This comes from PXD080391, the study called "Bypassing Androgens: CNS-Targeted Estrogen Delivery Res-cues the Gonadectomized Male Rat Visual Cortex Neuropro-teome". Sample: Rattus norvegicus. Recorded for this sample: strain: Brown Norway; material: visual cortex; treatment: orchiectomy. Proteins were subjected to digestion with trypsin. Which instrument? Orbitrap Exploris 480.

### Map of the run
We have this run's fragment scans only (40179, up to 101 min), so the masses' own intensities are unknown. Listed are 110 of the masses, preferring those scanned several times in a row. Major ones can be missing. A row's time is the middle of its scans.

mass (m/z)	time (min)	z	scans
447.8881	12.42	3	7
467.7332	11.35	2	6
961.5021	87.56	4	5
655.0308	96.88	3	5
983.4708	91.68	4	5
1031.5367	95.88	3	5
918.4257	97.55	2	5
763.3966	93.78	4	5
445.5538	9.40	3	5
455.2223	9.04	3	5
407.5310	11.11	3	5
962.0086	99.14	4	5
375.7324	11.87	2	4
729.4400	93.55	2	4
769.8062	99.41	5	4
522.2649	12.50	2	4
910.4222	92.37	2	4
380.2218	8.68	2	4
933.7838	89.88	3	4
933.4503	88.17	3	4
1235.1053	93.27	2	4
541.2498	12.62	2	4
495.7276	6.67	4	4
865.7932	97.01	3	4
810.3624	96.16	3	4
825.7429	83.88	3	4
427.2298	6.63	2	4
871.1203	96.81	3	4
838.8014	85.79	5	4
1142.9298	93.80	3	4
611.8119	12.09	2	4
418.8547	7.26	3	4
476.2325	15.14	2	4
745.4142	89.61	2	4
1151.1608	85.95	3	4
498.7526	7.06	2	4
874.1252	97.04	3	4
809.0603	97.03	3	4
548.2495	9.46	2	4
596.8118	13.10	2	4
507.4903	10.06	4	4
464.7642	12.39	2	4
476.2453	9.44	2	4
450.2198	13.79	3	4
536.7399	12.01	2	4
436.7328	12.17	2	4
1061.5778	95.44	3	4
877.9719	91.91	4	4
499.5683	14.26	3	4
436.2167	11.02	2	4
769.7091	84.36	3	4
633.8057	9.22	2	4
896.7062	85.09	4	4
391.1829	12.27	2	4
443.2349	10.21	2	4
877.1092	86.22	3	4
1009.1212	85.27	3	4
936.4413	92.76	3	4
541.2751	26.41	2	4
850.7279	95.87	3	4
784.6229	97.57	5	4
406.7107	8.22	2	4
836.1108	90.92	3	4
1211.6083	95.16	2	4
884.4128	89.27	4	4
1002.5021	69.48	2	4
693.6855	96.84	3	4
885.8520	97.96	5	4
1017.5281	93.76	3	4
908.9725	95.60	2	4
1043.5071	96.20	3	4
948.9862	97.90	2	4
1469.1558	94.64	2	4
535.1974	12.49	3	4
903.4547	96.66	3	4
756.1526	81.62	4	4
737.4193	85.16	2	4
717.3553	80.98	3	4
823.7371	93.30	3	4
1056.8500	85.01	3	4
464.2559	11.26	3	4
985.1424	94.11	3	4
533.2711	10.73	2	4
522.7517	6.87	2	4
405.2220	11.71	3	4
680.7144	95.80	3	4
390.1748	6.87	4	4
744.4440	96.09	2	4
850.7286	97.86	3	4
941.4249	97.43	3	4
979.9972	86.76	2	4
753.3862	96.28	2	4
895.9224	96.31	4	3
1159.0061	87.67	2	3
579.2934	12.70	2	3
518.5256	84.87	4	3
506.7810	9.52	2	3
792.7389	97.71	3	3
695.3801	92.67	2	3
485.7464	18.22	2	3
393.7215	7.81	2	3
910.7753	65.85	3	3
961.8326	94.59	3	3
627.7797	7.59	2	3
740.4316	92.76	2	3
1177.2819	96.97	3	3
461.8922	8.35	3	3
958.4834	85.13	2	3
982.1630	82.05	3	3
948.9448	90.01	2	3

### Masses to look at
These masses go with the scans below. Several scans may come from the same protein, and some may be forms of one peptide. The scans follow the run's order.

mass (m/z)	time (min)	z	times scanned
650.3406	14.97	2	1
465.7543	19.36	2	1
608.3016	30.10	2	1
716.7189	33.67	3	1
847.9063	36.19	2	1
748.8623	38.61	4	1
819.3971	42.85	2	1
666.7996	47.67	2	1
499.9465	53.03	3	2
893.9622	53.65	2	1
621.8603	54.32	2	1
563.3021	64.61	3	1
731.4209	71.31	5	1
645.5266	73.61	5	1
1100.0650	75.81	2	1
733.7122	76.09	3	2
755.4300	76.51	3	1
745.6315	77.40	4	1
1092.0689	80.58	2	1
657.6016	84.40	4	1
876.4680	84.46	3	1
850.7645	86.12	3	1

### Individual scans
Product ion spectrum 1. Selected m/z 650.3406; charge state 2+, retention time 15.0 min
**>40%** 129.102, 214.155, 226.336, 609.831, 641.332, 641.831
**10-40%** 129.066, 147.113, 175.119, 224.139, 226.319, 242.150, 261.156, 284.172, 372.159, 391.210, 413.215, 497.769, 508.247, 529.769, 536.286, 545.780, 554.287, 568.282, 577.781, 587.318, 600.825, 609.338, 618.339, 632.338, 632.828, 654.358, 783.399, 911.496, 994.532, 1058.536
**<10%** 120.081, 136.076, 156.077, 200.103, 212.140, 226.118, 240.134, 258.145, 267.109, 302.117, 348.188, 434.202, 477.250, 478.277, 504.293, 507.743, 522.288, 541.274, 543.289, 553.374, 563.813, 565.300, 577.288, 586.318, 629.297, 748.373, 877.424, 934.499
Sequence: QIM(ox)KEIQEHK, probability 99%
Marked peaks: y1-H2O+ = 129.102; y1+ = 147.113; a2+ = 214.155; b2-H2O+ = 224.139; b2+ = 242.150; y2+ = 284.172; b3-NH3+ = 372.159; y3+ = 413.215; y8-CH4SO++ = 497.769; y8++ = 529.769; y4+ = 541.274; b9-H2O++ = 568.282; b9++ = 577.288; prec-CH4SO++ = 618.339; b5-NH3+ = 629.297; prec-H2O++ = 641.332; prec-NH3++ = 641.831; y5+ = 654.358; y6+ = 783.399; y7+ = 911.496; y8-CH4SO+ = 994.532; y8+ = 1058.536

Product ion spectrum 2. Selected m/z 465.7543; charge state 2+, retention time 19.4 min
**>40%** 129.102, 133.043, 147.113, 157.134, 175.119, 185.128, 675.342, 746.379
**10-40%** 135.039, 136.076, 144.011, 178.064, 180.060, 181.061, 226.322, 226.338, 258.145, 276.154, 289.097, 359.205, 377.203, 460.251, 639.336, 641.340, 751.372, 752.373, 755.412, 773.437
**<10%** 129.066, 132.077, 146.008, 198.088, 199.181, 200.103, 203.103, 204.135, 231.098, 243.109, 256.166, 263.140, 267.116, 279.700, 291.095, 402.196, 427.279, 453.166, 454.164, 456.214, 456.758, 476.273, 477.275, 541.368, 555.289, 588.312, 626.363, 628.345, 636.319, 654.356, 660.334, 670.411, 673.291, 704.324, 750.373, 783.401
Sequence: ALASQTPSR, probability 99%
Marked peaks: a2+ = 157.134; y1+ = 175.119; b2+ = 185.128; b3+ = 256.166; y3+ = 359.205; y4+ = 460.251; y5+ = 588.312; y6+ = 675.342; y7+ = 746.379

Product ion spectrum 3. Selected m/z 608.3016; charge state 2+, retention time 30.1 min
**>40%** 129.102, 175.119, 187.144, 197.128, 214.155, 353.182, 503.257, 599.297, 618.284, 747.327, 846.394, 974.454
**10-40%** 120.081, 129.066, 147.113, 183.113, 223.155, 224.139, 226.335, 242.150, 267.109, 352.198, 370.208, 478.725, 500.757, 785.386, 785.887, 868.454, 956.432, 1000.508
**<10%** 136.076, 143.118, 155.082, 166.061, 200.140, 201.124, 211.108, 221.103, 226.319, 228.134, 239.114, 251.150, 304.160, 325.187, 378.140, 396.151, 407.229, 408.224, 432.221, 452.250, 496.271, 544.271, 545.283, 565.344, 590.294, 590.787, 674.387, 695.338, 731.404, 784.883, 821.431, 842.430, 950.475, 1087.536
Sequence: QLQVEDAQER, probability 99%
Marked peaks: y1+ = 175.119; int. QV-CO = 200.140; a2+ = 214.155; b2-H2O+ = 224.139; int. QV = 228.134; b2+ = 242.150; y2+ = 304.160; b3-H2O+ = 352.198; b3-NH3+ = 353.182; b3+ = 370.208; y3+ = 432.221; b4-NH3+ = 452.250; y8-H2O++ = 478.725; y4+ = 503.257; y9++ = 544.271; prec-H2O++ = 599.297; y5+ = 618.284; b6-H2O+ = 695.338; y6+ = 747.327; y7+ = 846.394; y8+ = 974.454; y9+ = 1087.536

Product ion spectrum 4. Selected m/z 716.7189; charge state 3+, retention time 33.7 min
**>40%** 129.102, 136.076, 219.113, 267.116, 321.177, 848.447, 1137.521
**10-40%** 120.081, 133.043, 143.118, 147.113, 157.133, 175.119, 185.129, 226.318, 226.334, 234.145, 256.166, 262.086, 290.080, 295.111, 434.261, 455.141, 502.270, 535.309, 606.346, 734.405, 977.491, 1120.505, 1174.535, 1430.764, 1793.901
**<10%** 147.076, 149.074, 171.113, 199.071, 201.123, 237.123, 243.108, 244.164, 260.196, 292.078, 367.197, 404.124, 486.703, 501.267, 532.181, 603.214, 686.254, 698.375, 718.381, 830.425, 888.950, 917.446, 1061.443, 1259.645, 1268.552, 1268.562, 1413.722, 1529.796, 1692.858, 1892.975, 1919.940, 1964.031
Sequence: LAAVTYNGVDNNKNKGQLTK, probability 90%
Marked peaks: y1-H2O+ = 129.102; imm Y = 136.076; y1+ = 147.113; a2+ = 157.133; b2+ = 185.129; b3+ = 256.166; b16++ = 830.425; y16-NH3++ = 888.950; y14+ = 1529.796; y15+ = 1692.858; y16+ = 1793.901; y17+ = 1892.975; y18+ = 1964.031

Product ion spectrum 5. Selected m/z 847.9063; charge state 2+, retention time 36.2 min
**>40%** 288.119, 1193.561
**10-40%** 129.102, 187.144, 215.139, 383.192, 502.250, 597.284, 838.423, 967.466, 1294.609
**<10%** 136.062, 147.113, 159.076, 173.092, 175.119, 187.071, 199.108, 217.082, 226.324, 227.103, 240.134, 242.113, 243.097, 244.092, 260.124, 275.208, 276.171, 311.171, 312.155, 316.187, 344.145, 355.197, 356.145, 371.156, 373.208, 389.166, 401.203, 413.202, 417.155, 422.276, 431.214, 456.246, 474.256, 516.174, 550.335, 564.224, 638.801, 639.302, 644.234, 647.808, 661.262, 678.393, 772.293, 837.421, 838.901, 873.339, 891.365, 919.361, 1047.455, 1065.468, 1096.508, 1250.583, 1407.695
Sequence: ADTLTPEEC(cam)QQFKK, probability 99%
Marked peaks: y1-H2O+ = 129.102; y1+ = 147.113; a2+ = 159.076; b2+ = 187.071; int. TL-CO = 187.144; int. TP = 199.108; int. TL = 215.139; int. DT = 217.082; int. PE = 227.103; a3+ = 260.124; y2+ = 275.208; int. FK = 276.171; b3+ = 288.119; int. TLT = 316.187; int. PEE = 356.145; a4+ = 373.208; b4-H2O+ = 383.192; b4+ = 401.203; int. C(cam)QQ = 417.155; y3+ = 422.276; int. DTLT = 431.214; a5+ = 474.256; b5+ = 502.250; int. PEEC(cam) = 516.174; y4+ = 550.335; int. C(cam)QQF = 564.224; y9++ = 597.284; y10-H2O++ = 638.801; y10-H2O++ isotope = 639.302; int. PEEC(cam)Q = 644.234; y10++ = 647.808; y5+ = 678.393; int. PEEC(cam)QQ = 772.293; y6+ = 838.423; prec-H2O++ = 838.901; y7+ = 967.466; y8+ = 1096.508; y9+ = 1193.561; y10+ = 1294.609; y11+ = 1407.695

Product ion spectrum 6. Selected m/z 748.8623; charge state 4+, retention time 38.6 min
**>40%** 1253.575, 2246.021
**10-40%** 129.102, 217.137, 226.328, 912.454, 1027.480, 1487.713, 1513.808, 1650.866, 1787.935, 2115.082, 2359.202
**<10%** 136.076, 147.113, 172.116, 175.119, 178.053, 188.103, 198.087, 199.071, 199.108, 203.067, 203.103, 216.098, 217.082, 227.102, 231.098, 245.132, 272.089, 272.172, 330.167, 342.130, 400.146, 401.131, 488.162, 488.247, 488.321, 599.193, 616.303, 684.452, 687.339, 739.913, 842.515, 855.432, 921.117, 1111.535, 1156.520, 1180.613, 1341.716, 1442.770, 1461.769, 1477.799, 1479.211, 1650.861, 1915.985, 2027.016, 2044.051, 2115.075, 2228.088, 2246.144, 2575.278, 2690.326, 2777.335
Sequence: QSSDSELMAQQHHATSTGLTSAAGPARPR, probability 99%
Marked peaks: y1+ = 175.119; a2+ = 188.103; b2-H2O+ = 198.087; b2-NH3+ = 199.071; b2+ = 216.098; y2+ = 272.172; int. SEL = 330.167; b4-H2O+ = 400.146; b4-NH3+ = 401.131; b5-NH3+ = 488.162; y14+ = 1341.716; y15+ = 1442.770; y16+ = 1513.808; y17+ = 1650.866; y18+ = 1787.935; y19+ = 1915.985; y20-NH3+ = 2027.016; y20+ = 2044.051; y21+ = 2115.082; y23+ = 2359.202; y25+ = 2575.278; y26+ = 2690.326; y27+ = 2777.335

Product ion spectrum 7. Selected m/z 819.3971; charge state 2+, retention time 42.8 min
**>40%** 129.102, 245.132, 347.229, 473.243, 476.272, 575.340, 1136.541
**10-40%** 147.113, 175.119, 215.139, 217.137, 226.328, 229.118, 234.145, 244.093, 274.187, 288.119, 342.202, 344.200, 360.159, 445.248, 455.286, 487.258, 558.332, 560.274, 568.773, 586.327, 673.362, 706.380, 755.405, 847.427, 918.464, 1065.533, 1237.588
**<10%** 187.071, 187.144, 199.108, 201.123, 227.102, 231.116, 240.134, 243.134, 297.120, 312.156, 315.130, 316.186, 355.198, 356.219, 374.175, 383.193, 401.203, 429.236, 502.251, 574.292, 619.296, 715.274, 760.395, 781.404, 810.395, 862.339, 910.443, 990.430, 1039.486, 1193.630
Against scan 5, the neutral mass is about 57.02 Da lighter. Shared peaks include that scan's b2+, b3+, b4+, b5+ and y1+. Moved by the same mass, divided by the ion's charge: that scan's y6+ to 781.404, y7+ to 910.443, y8+ to 1039.486, y9+ to 1136.541, y9++ to 568.773.
Sequence: ADTLTPEECQQFKK, probability 99%
Marked peaks: y1-H2O+ = 129.102; y1+ = 147.113; b2+ = 187.071; b3+ = 288.119; int. TLT = 316.186; b4-H2O+ = 383.193; b4+ = 401.203; b5+ = 502.251; y9++ = 568.773; y10++ = 619.296; int. PEECQQ = 715.274; y6+ = 781.404; prec-H2O++ = 810.395; y7+ = 910.443; y8+ = 1039.486; y9+ = 1136.541; y10+ = 1237.588

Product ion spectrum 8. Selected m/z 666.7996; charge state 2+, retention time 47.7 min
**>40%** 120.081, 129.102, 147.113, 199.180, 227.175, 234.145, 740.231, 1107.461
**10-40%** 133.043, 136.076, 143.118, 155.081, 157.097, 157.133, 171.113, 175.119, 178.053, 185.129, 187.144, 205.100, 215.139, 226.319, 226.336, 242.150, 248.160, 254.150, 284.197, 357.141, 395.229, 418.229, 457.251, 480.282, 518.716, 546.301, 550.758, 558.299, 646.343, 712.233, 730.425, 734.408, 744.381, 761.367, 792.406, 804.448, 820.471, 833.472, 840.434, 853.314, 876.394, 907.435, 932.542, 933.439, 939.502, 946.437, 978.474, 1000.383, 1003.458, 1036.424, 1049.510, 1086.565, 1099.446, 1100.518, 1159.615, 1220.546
Sequence: TMPGSDWTPNAR, probability 90%
Marked peaks: y1+ = 175.119; a2+ = 205.100; y4+ = 457.251; y10++ = 550.758; y5+ = 558.299; y6+ = 744.381; y8+ = 946.437; y9+ = 1003.458; y10+ = 1100.518
Probably co-isolated: ILAC(cam)DDLDEAAK, 2+, precursor 667.32. Ions: y1+ = 147.113; b2+ = 227.175; y4+ = 418.229; y6+ = 646.343; y7+ = 761.367; y8+ = 876.394; y9+ = 1036.424; y10+ = 1107.461; y11+ = 1220.546

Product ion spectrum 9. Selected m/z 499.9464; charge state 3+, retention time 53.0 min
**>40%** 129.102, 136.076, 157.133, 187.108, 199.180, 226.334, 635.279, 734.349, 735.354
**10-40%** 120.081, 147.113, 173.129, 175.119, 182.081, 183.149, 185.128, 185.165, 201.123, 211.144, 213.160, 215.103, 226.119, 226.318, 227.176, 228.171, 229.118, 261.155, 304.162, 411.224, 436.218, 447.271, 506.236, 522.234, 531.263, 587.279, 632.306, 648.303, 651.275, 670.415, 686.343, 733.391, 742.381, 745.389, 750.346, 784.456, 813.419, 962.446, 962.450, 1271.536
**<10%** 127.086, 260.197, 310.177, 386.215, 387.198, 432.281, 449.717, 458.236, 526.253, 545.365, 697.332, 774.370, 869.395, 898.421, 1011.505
Sequence: LLPLVHQC(cam)YLNK, probability 99%
Marked peaks: y1-H2O+ = 129.102; imm Y = 136.076; y1+ = 147.113; a2+ = 199.180; b2+ = 227.176; y2+ = 261.155; y8++ = 531.263; y5+ = 697.332; y7+ = 962.450
Probably co-isolated: VKEGM(ox)SIVEAMER, 3+, precursor 498.91. Ions: y1+ = 175.119; b2+ = 228.171; y2+ = 304.162; y4+ = 506.236; y5+ = 635.279; b6+ = 648.303; y6+ = 734.349

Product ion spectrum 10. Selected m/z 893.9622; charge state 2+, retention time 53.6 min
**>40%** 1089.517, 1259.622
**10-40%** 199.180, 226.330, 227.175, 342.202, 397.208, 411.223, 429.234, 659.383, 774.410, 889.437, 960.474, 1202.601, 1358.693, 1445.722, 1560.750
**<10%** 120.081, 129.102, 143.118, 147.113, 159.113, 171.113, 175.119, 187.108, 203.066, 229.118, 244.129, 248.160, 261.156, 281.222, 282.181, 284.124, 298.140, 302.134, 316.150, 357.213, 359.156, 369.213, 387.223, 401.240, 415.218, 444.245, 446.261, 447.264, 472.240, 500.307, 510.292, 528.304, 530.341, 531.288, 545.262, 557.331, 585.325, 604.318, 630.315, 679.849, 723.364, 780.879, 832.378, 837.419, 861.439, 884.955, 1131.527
Sequence: ILDSVGIEADDERLNK, probability 99%
Marked peaks: y1-H2O+ = 129.102; int. GI-CO = 143.118; y1+ = 147.113; int. SV-CO = 159.113; int. GI = 171.113; int. SV = 187.108; a2+ = 199.180; int. DS = 203.066; b2+ = 227.175; int. LD = 229.118; y2-NH3+ = 244.129; y2+ = 261.156; int. DSV-H2O = 284.124; int. LDS-H2O = 298.140; int. DSV = 302.134; int. LDS = 316.150; b3+ = 342.202; y3-NH3+ = 357.213; int. DSVG = 359.156; a4+ = 401.240; b4-H2O+ = 411.223; int. LDSV = 415.218; b4+ = 429.234; a5+ = 500.307; b5-H2O+ = 510.292; b5+ = 528.304; y4+ = 530.341; y9++ = 545.262; a6+ = 557.331; b6+ = 585.325; y11++ = 630.315; y5+ = 659.383; y12++ = 679.849; y13++ = 723.364; y6+ = 774.410; y14++ = 780.879; y15++ = 837.419; prec-H2O++ = 884.955; y7+ = 889.437; y8+ = 960.474; y9+ = 1089.517; y10+ = 1202.601; y11+ = 1259.622; y12+ = 1358.693; y13+ = 1445.722; y14+ = 1560.750

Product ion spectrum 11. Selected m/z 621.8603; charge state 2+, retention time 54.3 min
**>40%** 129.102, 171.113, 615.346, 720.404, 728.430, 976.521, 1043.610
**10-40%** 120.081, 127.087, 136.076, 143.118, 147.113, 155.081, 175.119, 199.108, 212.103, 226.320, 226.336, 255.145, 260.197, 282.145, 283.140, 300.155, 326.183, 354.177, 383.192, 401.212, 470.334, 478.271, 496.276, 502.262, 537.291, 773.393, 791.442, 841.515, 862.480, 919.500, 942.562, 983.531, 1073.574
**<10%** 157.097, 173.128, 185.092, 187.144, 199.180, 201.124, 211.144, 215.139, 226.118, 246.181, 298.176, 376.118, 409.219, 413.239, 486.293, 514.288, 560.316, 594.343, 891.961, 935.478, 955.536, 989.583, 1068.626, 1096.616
Sequence: TPTTILLTPER picked at isotope +1, probability 90%
Marked peaks: a2+ = 171.113; y1+ = 175.119; b2+ = 199.108; b3-H2O+ = 282.145; b3+ = 300.155; b4-H2O+ = 383.192; y3+ = 401.212; int. PTTI = 413.239; a5+ = 486.293; b5-H2O+ = 496.276; y4+ = 502.262; b5+ = 514.288; y5+ = 615.346; y6+ = 728.430; y8+ = 942.562; y9+ = 1043.610
Probably co-isolated: GPVTFRDPLLK, 2+, precursor 621.86. Ions: y1+ = 147.113; b2+ = 155.081; y2+ = 260.197; y4+ = 470.334; b7+ = 773.393; b9+ = 983.531; y8+ = 989.583; b10+ = 1096.616

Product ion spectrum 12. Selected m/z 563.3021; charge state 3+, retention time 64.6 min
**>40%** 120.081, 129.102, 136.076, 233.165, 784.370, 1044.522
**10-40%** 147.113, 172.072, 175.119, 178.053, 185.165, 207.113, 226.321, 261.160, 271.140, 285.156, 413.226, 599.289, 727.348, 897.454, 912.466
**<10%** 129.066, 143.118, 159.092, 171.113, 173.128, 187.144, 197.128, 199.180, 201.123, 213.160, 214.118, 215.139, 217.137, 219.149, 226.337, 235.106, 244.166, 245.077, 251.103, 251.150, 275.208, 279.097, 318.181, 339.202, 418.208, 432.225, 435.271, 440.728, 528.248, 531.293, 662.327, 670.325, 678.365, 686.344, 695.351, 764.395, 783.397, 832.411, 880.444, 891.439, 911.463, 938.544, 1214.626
Sequence: IFVNGIFIGGAADTHR, probability 99%
Marked peaks: imm F = 120.081; int. GA = 129.066; int. GI-CO = 143.118; int. GI = 171.113; int. NG = 172.072; y1+ = 175.119; int. VN = 214.118; a2+ = 233.165; b2+ = 261.160; int. VNG = 271.140; int. NGI = 285.156; int. GIF = 318.181; y3+ = 413.226; int. FVNG = 418.208; int. NGIF = 432.225; y4+ = 528.248; b5+ = 531.293; y5+ = 599.289; y6+ = 670.325; y7+ = 727.348; y8+ = 784.370; y9+ = 897.454; y10+ = 1044.522; y12+ = 1214.626

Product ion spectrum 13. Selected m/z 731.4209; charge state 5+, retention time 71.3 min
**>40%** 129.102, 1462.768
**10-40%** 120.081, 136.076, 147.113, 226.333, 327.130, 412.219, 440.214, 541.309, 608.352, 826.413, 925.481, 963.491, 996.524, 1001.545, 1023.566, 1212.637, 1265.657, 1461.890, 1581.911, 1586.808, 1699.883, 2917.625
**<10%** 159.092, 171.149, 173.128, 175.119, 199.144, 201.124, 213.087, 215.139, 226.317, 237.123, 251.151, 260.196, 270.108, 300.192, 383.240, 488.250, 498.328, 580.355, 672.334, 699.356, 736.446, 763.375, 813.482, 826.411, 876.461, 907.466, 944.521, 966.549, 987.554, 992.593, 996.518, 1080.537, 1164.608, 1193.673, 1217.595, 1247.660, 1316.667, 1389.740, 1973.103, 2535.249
Sequence: RAPSPVKPASLERVEGLGAGVGGAGRPFGLTPPTILK, probability 60%
Marked peaks: imm F = 120.081; y1-H2O+ = 129.102; y1+ = 147.113; y2+ = 260.196; a6+ = 580.355; b6+ = 608.352; b7+ = 736.446; y16+ = 1581.911; b20+ = 1973.103; y30+ = 2917.625
Probably co-isolated: HTLITEMVALNPDFKPPADYKPPATR, 4+, precursor 731.39. Ions: y1+ = 175.119; y5+ = 541.309; b7+ = 826.413; b8+ = 925.481; b9+ = 996.518; y11+ = 1212.637; y15+ = 1699.883

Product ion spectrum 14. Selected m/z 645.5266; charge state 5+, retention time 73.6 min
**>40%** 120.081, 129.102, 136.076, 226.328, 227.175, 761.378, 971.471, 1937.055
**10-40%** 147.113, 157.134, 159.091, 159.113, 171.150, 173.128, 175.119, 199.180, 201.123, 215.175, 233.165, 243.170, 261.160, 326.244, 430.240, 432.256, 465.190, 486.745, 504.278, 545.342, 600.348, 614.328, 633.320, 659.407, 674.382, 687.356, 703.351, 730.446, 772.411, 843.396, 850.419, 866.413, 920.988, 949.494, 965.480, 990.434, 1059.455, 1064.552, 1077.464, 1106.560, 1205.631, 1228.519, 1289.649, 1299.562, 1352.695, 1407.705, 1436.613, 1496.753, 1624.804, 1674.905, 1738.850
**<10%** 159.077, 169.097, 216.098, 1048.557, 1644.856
Sequence: DRFEDHEIEGAHLPALTKEDFVELGVTR, probability 90%
Marked peaks: imm F = 120.081; y1+ = 175.119; y4+ = 432.256; b7++ = 465.190; y5+ = 545.342; y6+ = 674.382; b10+ = 1228.519; b11+ = 1299.562; b12+ = 1436.613; y15+ = 1674.905

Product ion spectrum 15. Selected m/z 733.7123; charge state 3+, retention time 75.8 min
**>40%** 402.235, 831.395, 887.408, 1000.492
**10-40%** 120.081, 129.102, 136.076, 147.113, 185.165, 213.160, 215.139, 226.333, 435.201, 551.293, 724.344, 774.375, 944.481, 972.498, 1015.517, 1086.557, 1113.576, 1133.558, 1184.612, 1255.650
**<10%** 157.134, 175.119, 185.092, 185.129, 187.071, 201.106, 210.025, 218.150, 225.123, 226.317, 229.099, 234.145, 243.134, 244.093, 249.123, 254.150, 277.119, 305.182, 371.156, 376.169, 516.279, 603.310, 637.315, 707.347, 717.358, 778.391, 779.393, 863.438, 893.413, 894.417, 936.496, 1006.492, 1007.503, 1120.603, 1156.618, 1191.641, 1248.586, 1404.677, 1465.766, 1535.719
Sequence: M(ox)RYVASYLLAALGGNSNPSAK, probability 99%
Marked peaks: y1-H2O+ = 129.102; imm Y = 136.076; y1+ = 147.113; int. LA-CO = 157.134; int. PS = 185.092; int. LA = 185.129; y2+ = 218.150; y3+ = 305.182; y4+ = 402.235; b7-H2O++ = 435.201; y5+ = 516.279; y6+ = 603.310; b5+ = 637.315; y7+ = 717.358; b6+ = 724.344; y8+ = 774.375; y9+ = 831.395; b7+ = 887.408; b8-CH4SO+ = 936.496; y10+ = 944.481; a8+ = 972.498; b8+ = 1000.492; y11+ = 1015.517; y12+ = 1086.557; b9+ = 1113.576; a10+ = 1156.618; b10+ = 1184.612; b11+ = 1255.650
Probably co-isolated: ELGGESNFGDALLDAGESMKR, 3+, precursor 732.68. Ions: y1+ = 175.119; b2+ = 243.134; y6+ = 707.347; y7+ = 778.391; y8+ = 893.413; y9+ = 1006.492

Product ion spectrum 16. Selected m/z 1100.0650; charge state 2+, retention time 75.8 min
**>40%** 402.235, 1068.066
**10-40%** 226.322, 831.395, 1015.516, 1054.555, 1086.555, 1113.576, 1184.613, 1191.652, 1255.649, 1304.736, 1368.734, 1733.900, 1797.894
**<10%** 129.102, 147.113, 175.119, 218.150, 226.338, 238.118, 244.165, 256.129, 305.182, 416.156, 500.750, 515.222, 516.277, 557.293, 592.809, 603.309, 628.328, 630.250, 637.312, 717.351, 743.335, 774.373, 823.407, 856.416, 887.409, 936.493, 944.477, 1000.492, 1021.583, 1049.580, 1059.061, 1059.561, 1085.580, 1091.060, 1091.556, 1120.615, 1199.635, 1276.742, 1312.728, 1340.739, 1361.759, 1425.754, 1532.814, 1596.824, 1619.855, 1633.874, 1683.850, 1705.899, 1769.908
The same neutral mass as scan 15, at another charge and at about the same time. Shared peaks include scan 15's y5+, y6+, y7+, y8+, y9+, y10+, y11+ and y12+.
Sequence: M(ox)RYVASYLLAALGGNSNPSAK, probability 99%
Marked peaks: y1-H2O+ = 129.102; y1+ = 147.113; y2+ = 218.150; int. PSA-H2O = 238.118; int. PSA = 256.129; y3+ = 305.182; y4+ = 402.235; y5+ = 516.277; b10++ = 592.809; y6+ = 603.309; b11++ = 628.328; b5+ = 637.312; y7+ = 717.351; y8+ = 774.373; b7-CH4SO+ = 823.407; y9+ = 831.395; b7+ = 887.409; b8-CH4SO+ = 936.493; y10+ = 944.477; b8+ = 1000.492; y11+ = 1015.516; b9-CH4SO+ = 1049.580; prec-CH4SO++ = 1068.066; a9+ = 1085.580; y12+ = 1086.555; prec-H2O++ = 1091.060; prec-NH3++ = 1091.556; b9+ = 1113.576; b10-CH4SO+ = 1120.615; b10+ = 1184.613; b11-CH4SO+ = 1191.652; y13+ = 1199.635; b11+ = 1255.649; b12-CH4SO+ = 1304.736; y14+ = 1312.728; a12+ = 1340.739; b13-CH4SO+ = 1361.759; b12+ = 1368.734; b13+ = 1425.754; b15-CH4SO+ = 1532.814; b15+ = 1596.824; b16-CH4SO+ = 1619.855; b16+ = 1683.850; b17-CH4SO+ = 1733.900; a17+ = 1769.908; b17+ = 1797.894

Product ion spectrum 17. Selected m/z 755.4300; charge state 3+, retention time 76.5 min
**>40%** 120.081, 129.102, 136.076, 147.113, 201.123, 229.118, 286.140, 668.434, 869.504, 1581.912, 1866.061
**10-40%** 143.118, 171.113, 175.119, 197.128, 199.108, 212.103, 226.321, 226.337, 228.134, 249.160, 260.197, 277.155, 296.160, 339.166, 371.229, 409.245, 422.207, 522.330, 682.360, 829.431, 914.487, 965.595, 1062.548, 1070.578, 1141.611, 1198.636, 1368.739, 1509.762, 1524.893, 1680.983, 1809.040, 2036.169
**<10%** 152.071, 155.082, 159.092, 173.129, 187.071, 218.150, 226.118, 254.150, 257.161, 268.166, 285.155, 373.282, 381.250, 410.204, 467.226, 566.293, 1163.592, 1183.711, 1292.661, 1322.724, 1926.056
Sequence: VEGLGAGVGGAGRPFGLTPPTILK, probability 99%
Marked peaks: imm F = 120.081; y1-H2O+ = 129.102; int. GL-CO = 143.118; y1+ = 147.113; int. GL = 171.113; int. EG = 187.071; int. TP = 199.108; a2+ = 201.123; int. GLG = 228.134; b2+ = 229.118; y2+ = 260.197; int. GAGV = 285.155; b3+ = 286.140; int. TPP = 296.160; y3+ = 373.282; int. LTPP = 409.245; int. PPTIL = 522.330; b7-H2O+ = 566.293; y6+ = 668.434; y18++ = 869.504; y11+ = 1183.711; y15+ = 1524.893; y16+ = 1581.912; y17+ = 1680.983; y19+ = 1809.040; y20+ = 1866.061; y22+ = 2036.169

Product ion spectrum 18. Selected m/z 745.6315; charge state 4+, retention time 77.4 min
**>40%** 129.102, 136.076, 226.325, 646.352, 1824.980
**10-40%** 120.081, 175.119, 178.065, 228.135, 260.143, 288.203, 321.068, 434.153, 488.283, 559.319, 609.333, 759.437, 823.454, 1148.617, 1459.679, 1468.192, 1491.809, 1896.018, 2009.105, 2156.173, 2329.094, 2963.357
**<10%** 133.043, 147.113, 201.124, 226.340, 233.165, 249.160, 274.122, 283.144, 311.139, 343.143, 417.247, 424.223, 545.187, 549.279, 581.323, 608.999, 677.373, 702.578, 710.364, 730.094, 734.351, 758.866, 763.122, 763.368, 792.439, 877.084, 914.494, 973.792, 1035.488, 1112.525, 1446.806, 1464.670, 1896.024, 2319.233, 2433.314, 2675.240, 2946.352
Sequence: VQC(cam)C(cam)LYFIAPSGHGLKPLDIEFMKR, probability 99%
Marked peaks: imm F = 120.081; imm C(cam) = 133.043; imm Y = 136.076; y1+ = 175.119; b2+ = 228.135; int. LYF = 424.223; int. C(cam)C(cam)L = 434.153; int. PSGHGL = 549.279; y4+ = 581.323; y16+++ = 608.999; y5+ = 710.364; y13++ = 792.439; y6+ = 823.454; y9+ = 1148.617; y12+ = 1446.806; y16+ = 1824.980; y17+ = 1896.018; y18+ = 2009.105; y19+ = 2156.173; y20+ = 2319.233

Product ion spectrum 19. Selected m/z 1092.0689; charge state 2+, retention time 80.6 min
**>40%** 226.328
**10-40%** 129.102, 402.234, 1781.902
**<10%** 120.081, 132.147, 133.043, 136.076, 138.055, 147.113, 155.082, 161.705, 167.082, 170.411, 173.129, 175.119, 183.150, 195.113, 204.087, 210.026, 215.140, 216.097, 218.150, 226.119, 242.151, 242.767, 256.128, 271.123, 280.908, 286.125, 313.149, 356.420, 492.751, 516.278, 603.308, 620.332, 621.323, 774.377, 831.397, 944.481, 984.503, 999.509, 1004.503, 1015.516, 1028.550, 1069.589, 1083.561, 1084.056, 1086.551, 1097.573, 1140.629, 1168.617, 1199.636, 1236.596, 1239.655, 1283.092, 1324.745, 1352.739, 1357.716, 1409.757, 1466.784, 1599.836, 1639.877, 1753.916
Against scan 15, this peptide measures about 15.99 Da lighter. The peaks in common include scan 15's y4+, y5+, y6+, y8+, y9+, y10+, y11+ and y12+. Shifted by that mass: that scan's b5+ to 621.323, b8+ to 984.503, b9+ to 1097.573, b10+ to 1168.617, b11+ to 1239.655.
Sequence: MRYVASYLLAALGGNSNPSAK, probability 99%
Marked peaks: y1-H2O+ = 129.102; imm Y = 136.076; y1+ = 147.113; y2+ = 218.150; int. ALG = 242.151; int. PSA = 256.128; b2-NH3+ = 271.123; y4+ = 402.234; y5+ = 516.278; y6+ = 603.308; b11++ = 620.332; b5+ = 621.323; y8+ = 774.377; y9+ = 831.397; y10+ = 944.481; b8+ = 984.503; y11+ = 1015.516; a9+ = 1069.589; prec-NH3++ = 1083.561; prec-NH3++ isotope = 1084.056; y12+ = 1086.551; b9+ = 1097.573; a10+ = 1140.629; b10+ = 1168.617; y13+ = 1199.636; b11+ = 1239.655; a12+ = 1324.745; b12+ = 1352.739; b13+ = 1409.757; b14+ = 1466.784; a17+ = 1753.916; b17+ = 1781.902

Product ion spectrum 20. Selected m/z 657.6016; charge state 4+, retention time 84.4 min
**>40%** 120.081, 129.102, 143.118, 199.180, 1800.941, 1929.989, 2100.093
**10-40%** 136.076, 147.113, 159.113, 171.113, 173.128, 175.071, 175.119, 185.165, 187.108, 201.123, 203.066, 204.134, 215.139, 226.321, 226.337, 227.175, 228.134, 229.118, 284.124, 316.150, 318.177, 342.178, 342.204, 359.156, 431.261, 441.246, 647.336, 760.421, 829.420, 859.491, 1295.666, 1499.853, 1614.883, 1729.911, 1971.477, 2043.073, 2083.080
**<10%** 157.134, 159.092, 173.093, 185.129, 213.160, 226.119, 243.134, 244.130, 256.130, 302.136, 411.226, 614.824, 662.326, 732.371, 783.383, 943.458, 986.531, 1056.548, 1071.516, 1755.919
Compared with scan 10, the neutral mass is about 840.47 Da heavier. Recurring here: scan 10's b2+, b3+ and y1+. Shifted by that mass: scan 10's y5+ to 1499.853 (y13+ here), y6+ to 1614.883 (y14+ here), y7+ to 1729.911 (y15+ here), y8+ to 1800.941 (y16+ here), y9+ to 1929.989 (y17+ here).
Sequence: ILDSVGIEADDERLNKVISELNGK, probability 99%
Marked peaks: y1-H2O+ = 129.102; int. GI-CO = 143.118; y1+ = 147.113; int. GI = 171.113; int. IS-CO = 173.128; int. DS-CO = 175.071; int. VI-CO = 185.165; y2-NH3+ = 187.108; a2+ = 199.180; int. IS = 201.123; int. DS = 203.066; y2+ = 204.134; int. VI = 213.160; int. IE-CO = 215.139; int. SVG-H2O = 226.119; b2+ = 227.175; int. LN = 228.134; int. LD = 229.118; int. IE = 243.134; int. SVG = 244.130; int. DSV-H2O = 284.124; int. DSV = 302.136; int. LDS = 316.150; y3+ = 318.177; b3+ = 342.204; int. DSVG = 359.156; b4-H2O+ = 411.226; y4+ = 431.261; y6+ = 647.336; y7+ = 760.421; y8+ = 859.491; y13+ = 1499.853; y14+ = 1614.883; y15+ = 1729.911; y16+ = 1800.941; y17+ = 1929.989; y18+ = 2043.073; y19-NH3+ = 2083.080; y19+ = 2100.093

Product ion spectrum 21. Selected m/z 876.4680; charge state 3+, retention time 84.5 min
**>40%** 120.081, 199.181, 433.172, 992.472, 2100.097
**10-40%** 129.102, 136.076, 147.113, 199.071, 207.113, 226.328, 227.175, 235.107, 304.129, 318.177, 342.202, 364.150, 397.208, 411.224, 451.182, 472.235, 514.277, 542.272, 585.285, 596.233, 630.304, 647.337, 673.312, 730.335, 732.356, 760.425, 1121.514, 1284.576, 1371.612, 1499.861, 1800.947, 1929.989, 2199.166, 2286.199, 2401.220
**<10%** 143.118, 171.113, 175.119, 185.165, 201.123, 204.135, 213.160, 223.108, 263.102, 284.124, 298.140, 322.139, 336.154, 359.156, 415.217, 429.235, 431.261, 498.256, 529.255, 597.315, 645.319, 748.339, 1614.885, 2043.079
The same neutral mass as scan 20, at another charge and at about the same time. Recurring here: that scan's y6+, y7+, y13+, y14+, y16+, y17+, y18+ and y19+.
Sequence: ILDSVGIEADDERLNKVISELNGK, probability 99%
Marked peaks: y1-H2O+ = 129.102; y1+ = 147.113; a2+ = 199.181; y2+ = 204.135; b2+ = 227.175; y3+ = 318.177; b3+ = 342.202; int. DSVG = 359.156; b4-H2O+ = 411.224; int. LDSV = 415.217; b4+ = 429.235; y4+ = 431.261; y6+ = 647.337; y7+ = 760.425; y13+ = 1499.861; y14+ = 1614.885; y16+ = 1800.947; y17+ = 1929.989; y18+ = 2043.079; y19+ = 2100.097; y20+ = 2199.166; y21+ = 2286.199; y22+ = 2401.220

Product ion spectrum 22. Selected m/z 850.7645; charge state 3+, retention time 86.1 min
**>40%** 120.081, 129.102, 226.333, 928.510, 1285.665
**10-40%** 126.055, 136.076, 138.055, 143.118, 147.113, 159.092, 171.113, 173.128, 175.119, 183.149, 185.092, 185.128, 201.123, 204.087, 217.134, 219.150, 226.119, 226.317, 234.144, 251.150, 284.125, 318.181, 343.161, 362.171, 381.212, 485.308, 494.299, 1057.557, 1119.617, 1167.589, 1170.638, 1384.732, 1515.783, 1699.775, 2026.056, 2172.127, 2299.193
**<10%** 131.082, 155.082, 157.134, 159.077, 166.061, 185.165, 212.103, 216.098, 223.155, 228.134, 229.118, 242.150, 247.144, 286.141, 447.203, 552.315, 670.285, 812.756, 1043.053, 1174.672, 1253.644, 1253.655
Sequence: SATTPVNQIQETISNNC(cam)VVIFSK, probability 90%
Marked peaks: imm F = 120.081; y1-H2O+ = 129.102; a2+ = 131.082; y1+ = 147.113; b2+ = 159.077; y2+ = 234.144; b4-H2O+ = 343.161; y3+ = 381.212; y4+ = 494.299; y10+ = 1167.589; y19-H2O+ = 2172.127

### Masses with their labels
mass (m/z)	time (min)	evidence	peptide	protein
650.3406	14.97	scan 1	QIM(ox)KEIQEHK	a variant or close relative of Septin7
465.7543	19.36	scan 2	ALASQTPSR	Shank3
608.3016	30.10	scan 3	QLQVEDAQER	Shank3
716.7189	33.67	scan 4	LAAVTYNGVDNNKNKGQLTK	Septin7
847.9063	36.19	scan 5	ADTLTPEEC(cam)QQFKK	Septin7
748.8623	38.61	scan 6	QSSDSELMAQQHHATSTGLTSAAGPARPR	Shank3
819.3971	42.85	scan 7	ADTLTPEECQQFKK	Septin7
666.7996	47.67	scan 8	TMPGSDWTPNAR	Mars1
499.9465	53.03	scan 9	LLPLVHQC(cam)YLNK	Glrx2
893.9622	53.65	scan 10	ILDSVGIEADDERLNK	Rplp2
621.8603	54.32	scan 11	TPTTILLTPER picked at isotope +1	Hspa12a
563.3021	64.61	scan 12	IFVNGIFIGGAADTHR	Glrx2
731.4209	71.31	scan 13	RAPSPVKPASLERVEGLGAGVGGAGRPFGLTPPTILK (uncertain)	Shank3, if the peptide is right
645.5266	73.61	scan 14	DRFEDHEIEGAHLPALTKEDFVELGVTR	Shank3
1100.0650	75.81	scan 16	M(ox)RYVASYLLAALGGNSNPSAK	Rplp2
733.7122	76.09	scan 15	M(ox)RYVASYLLAALGGNSNPSAK	Rplp2
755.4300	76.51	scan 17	VEGLGAGVGGAGRPFGLTPPTILK	Shank3
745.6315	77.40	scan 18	VQC(cam)C(cam)LYFIAPSGHGLKPLDIEFMKR	Septin7
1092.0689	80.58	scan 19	MRYVASYLLAALGGNSNPSAK	Rplp2
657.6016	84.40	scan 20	ILDSVGIEADDERLNKVISELNGK	Rplp2
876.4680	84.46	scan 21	ILDSVGIEADDERLNKVISELNGK	Rplp2
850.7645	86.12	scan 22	SATTPVNQIQETISNNC(cam)VVIFSK	Glrx2

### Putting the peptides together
- Scans 1, 4, 5, 7 and 18: 4 peptides of Septin-7 (Septin7, Q9WVC0) or of its close relatives.
- Scans 2, 3, 6, 14 and 17: 5 peptides of SH3 and multiple ankyrin repeat domains protein 3 (Shank3, Q9JLU4). These scans cover residues 957-966, 1120-1128, 1437-1465, 1597-1620 and 1696-1723 of its 1740 residues. Scan 13 may belong here too.
- Scans 9, 12 and 22: 3 peptides of Glutaredoxin-2, mitochondrial (Glrx2, Q6AXW1). These scans cover residues 45-67, 117-132 and 139-150 of its 157 residues.
- Scans 10, 15, 16, 19, 20 and 21: 3 peptides of Large ribosomal subunit protein P2 (Rplp2, P02401). These scans cover residues 1-21 and 26-49 of its 115 residues.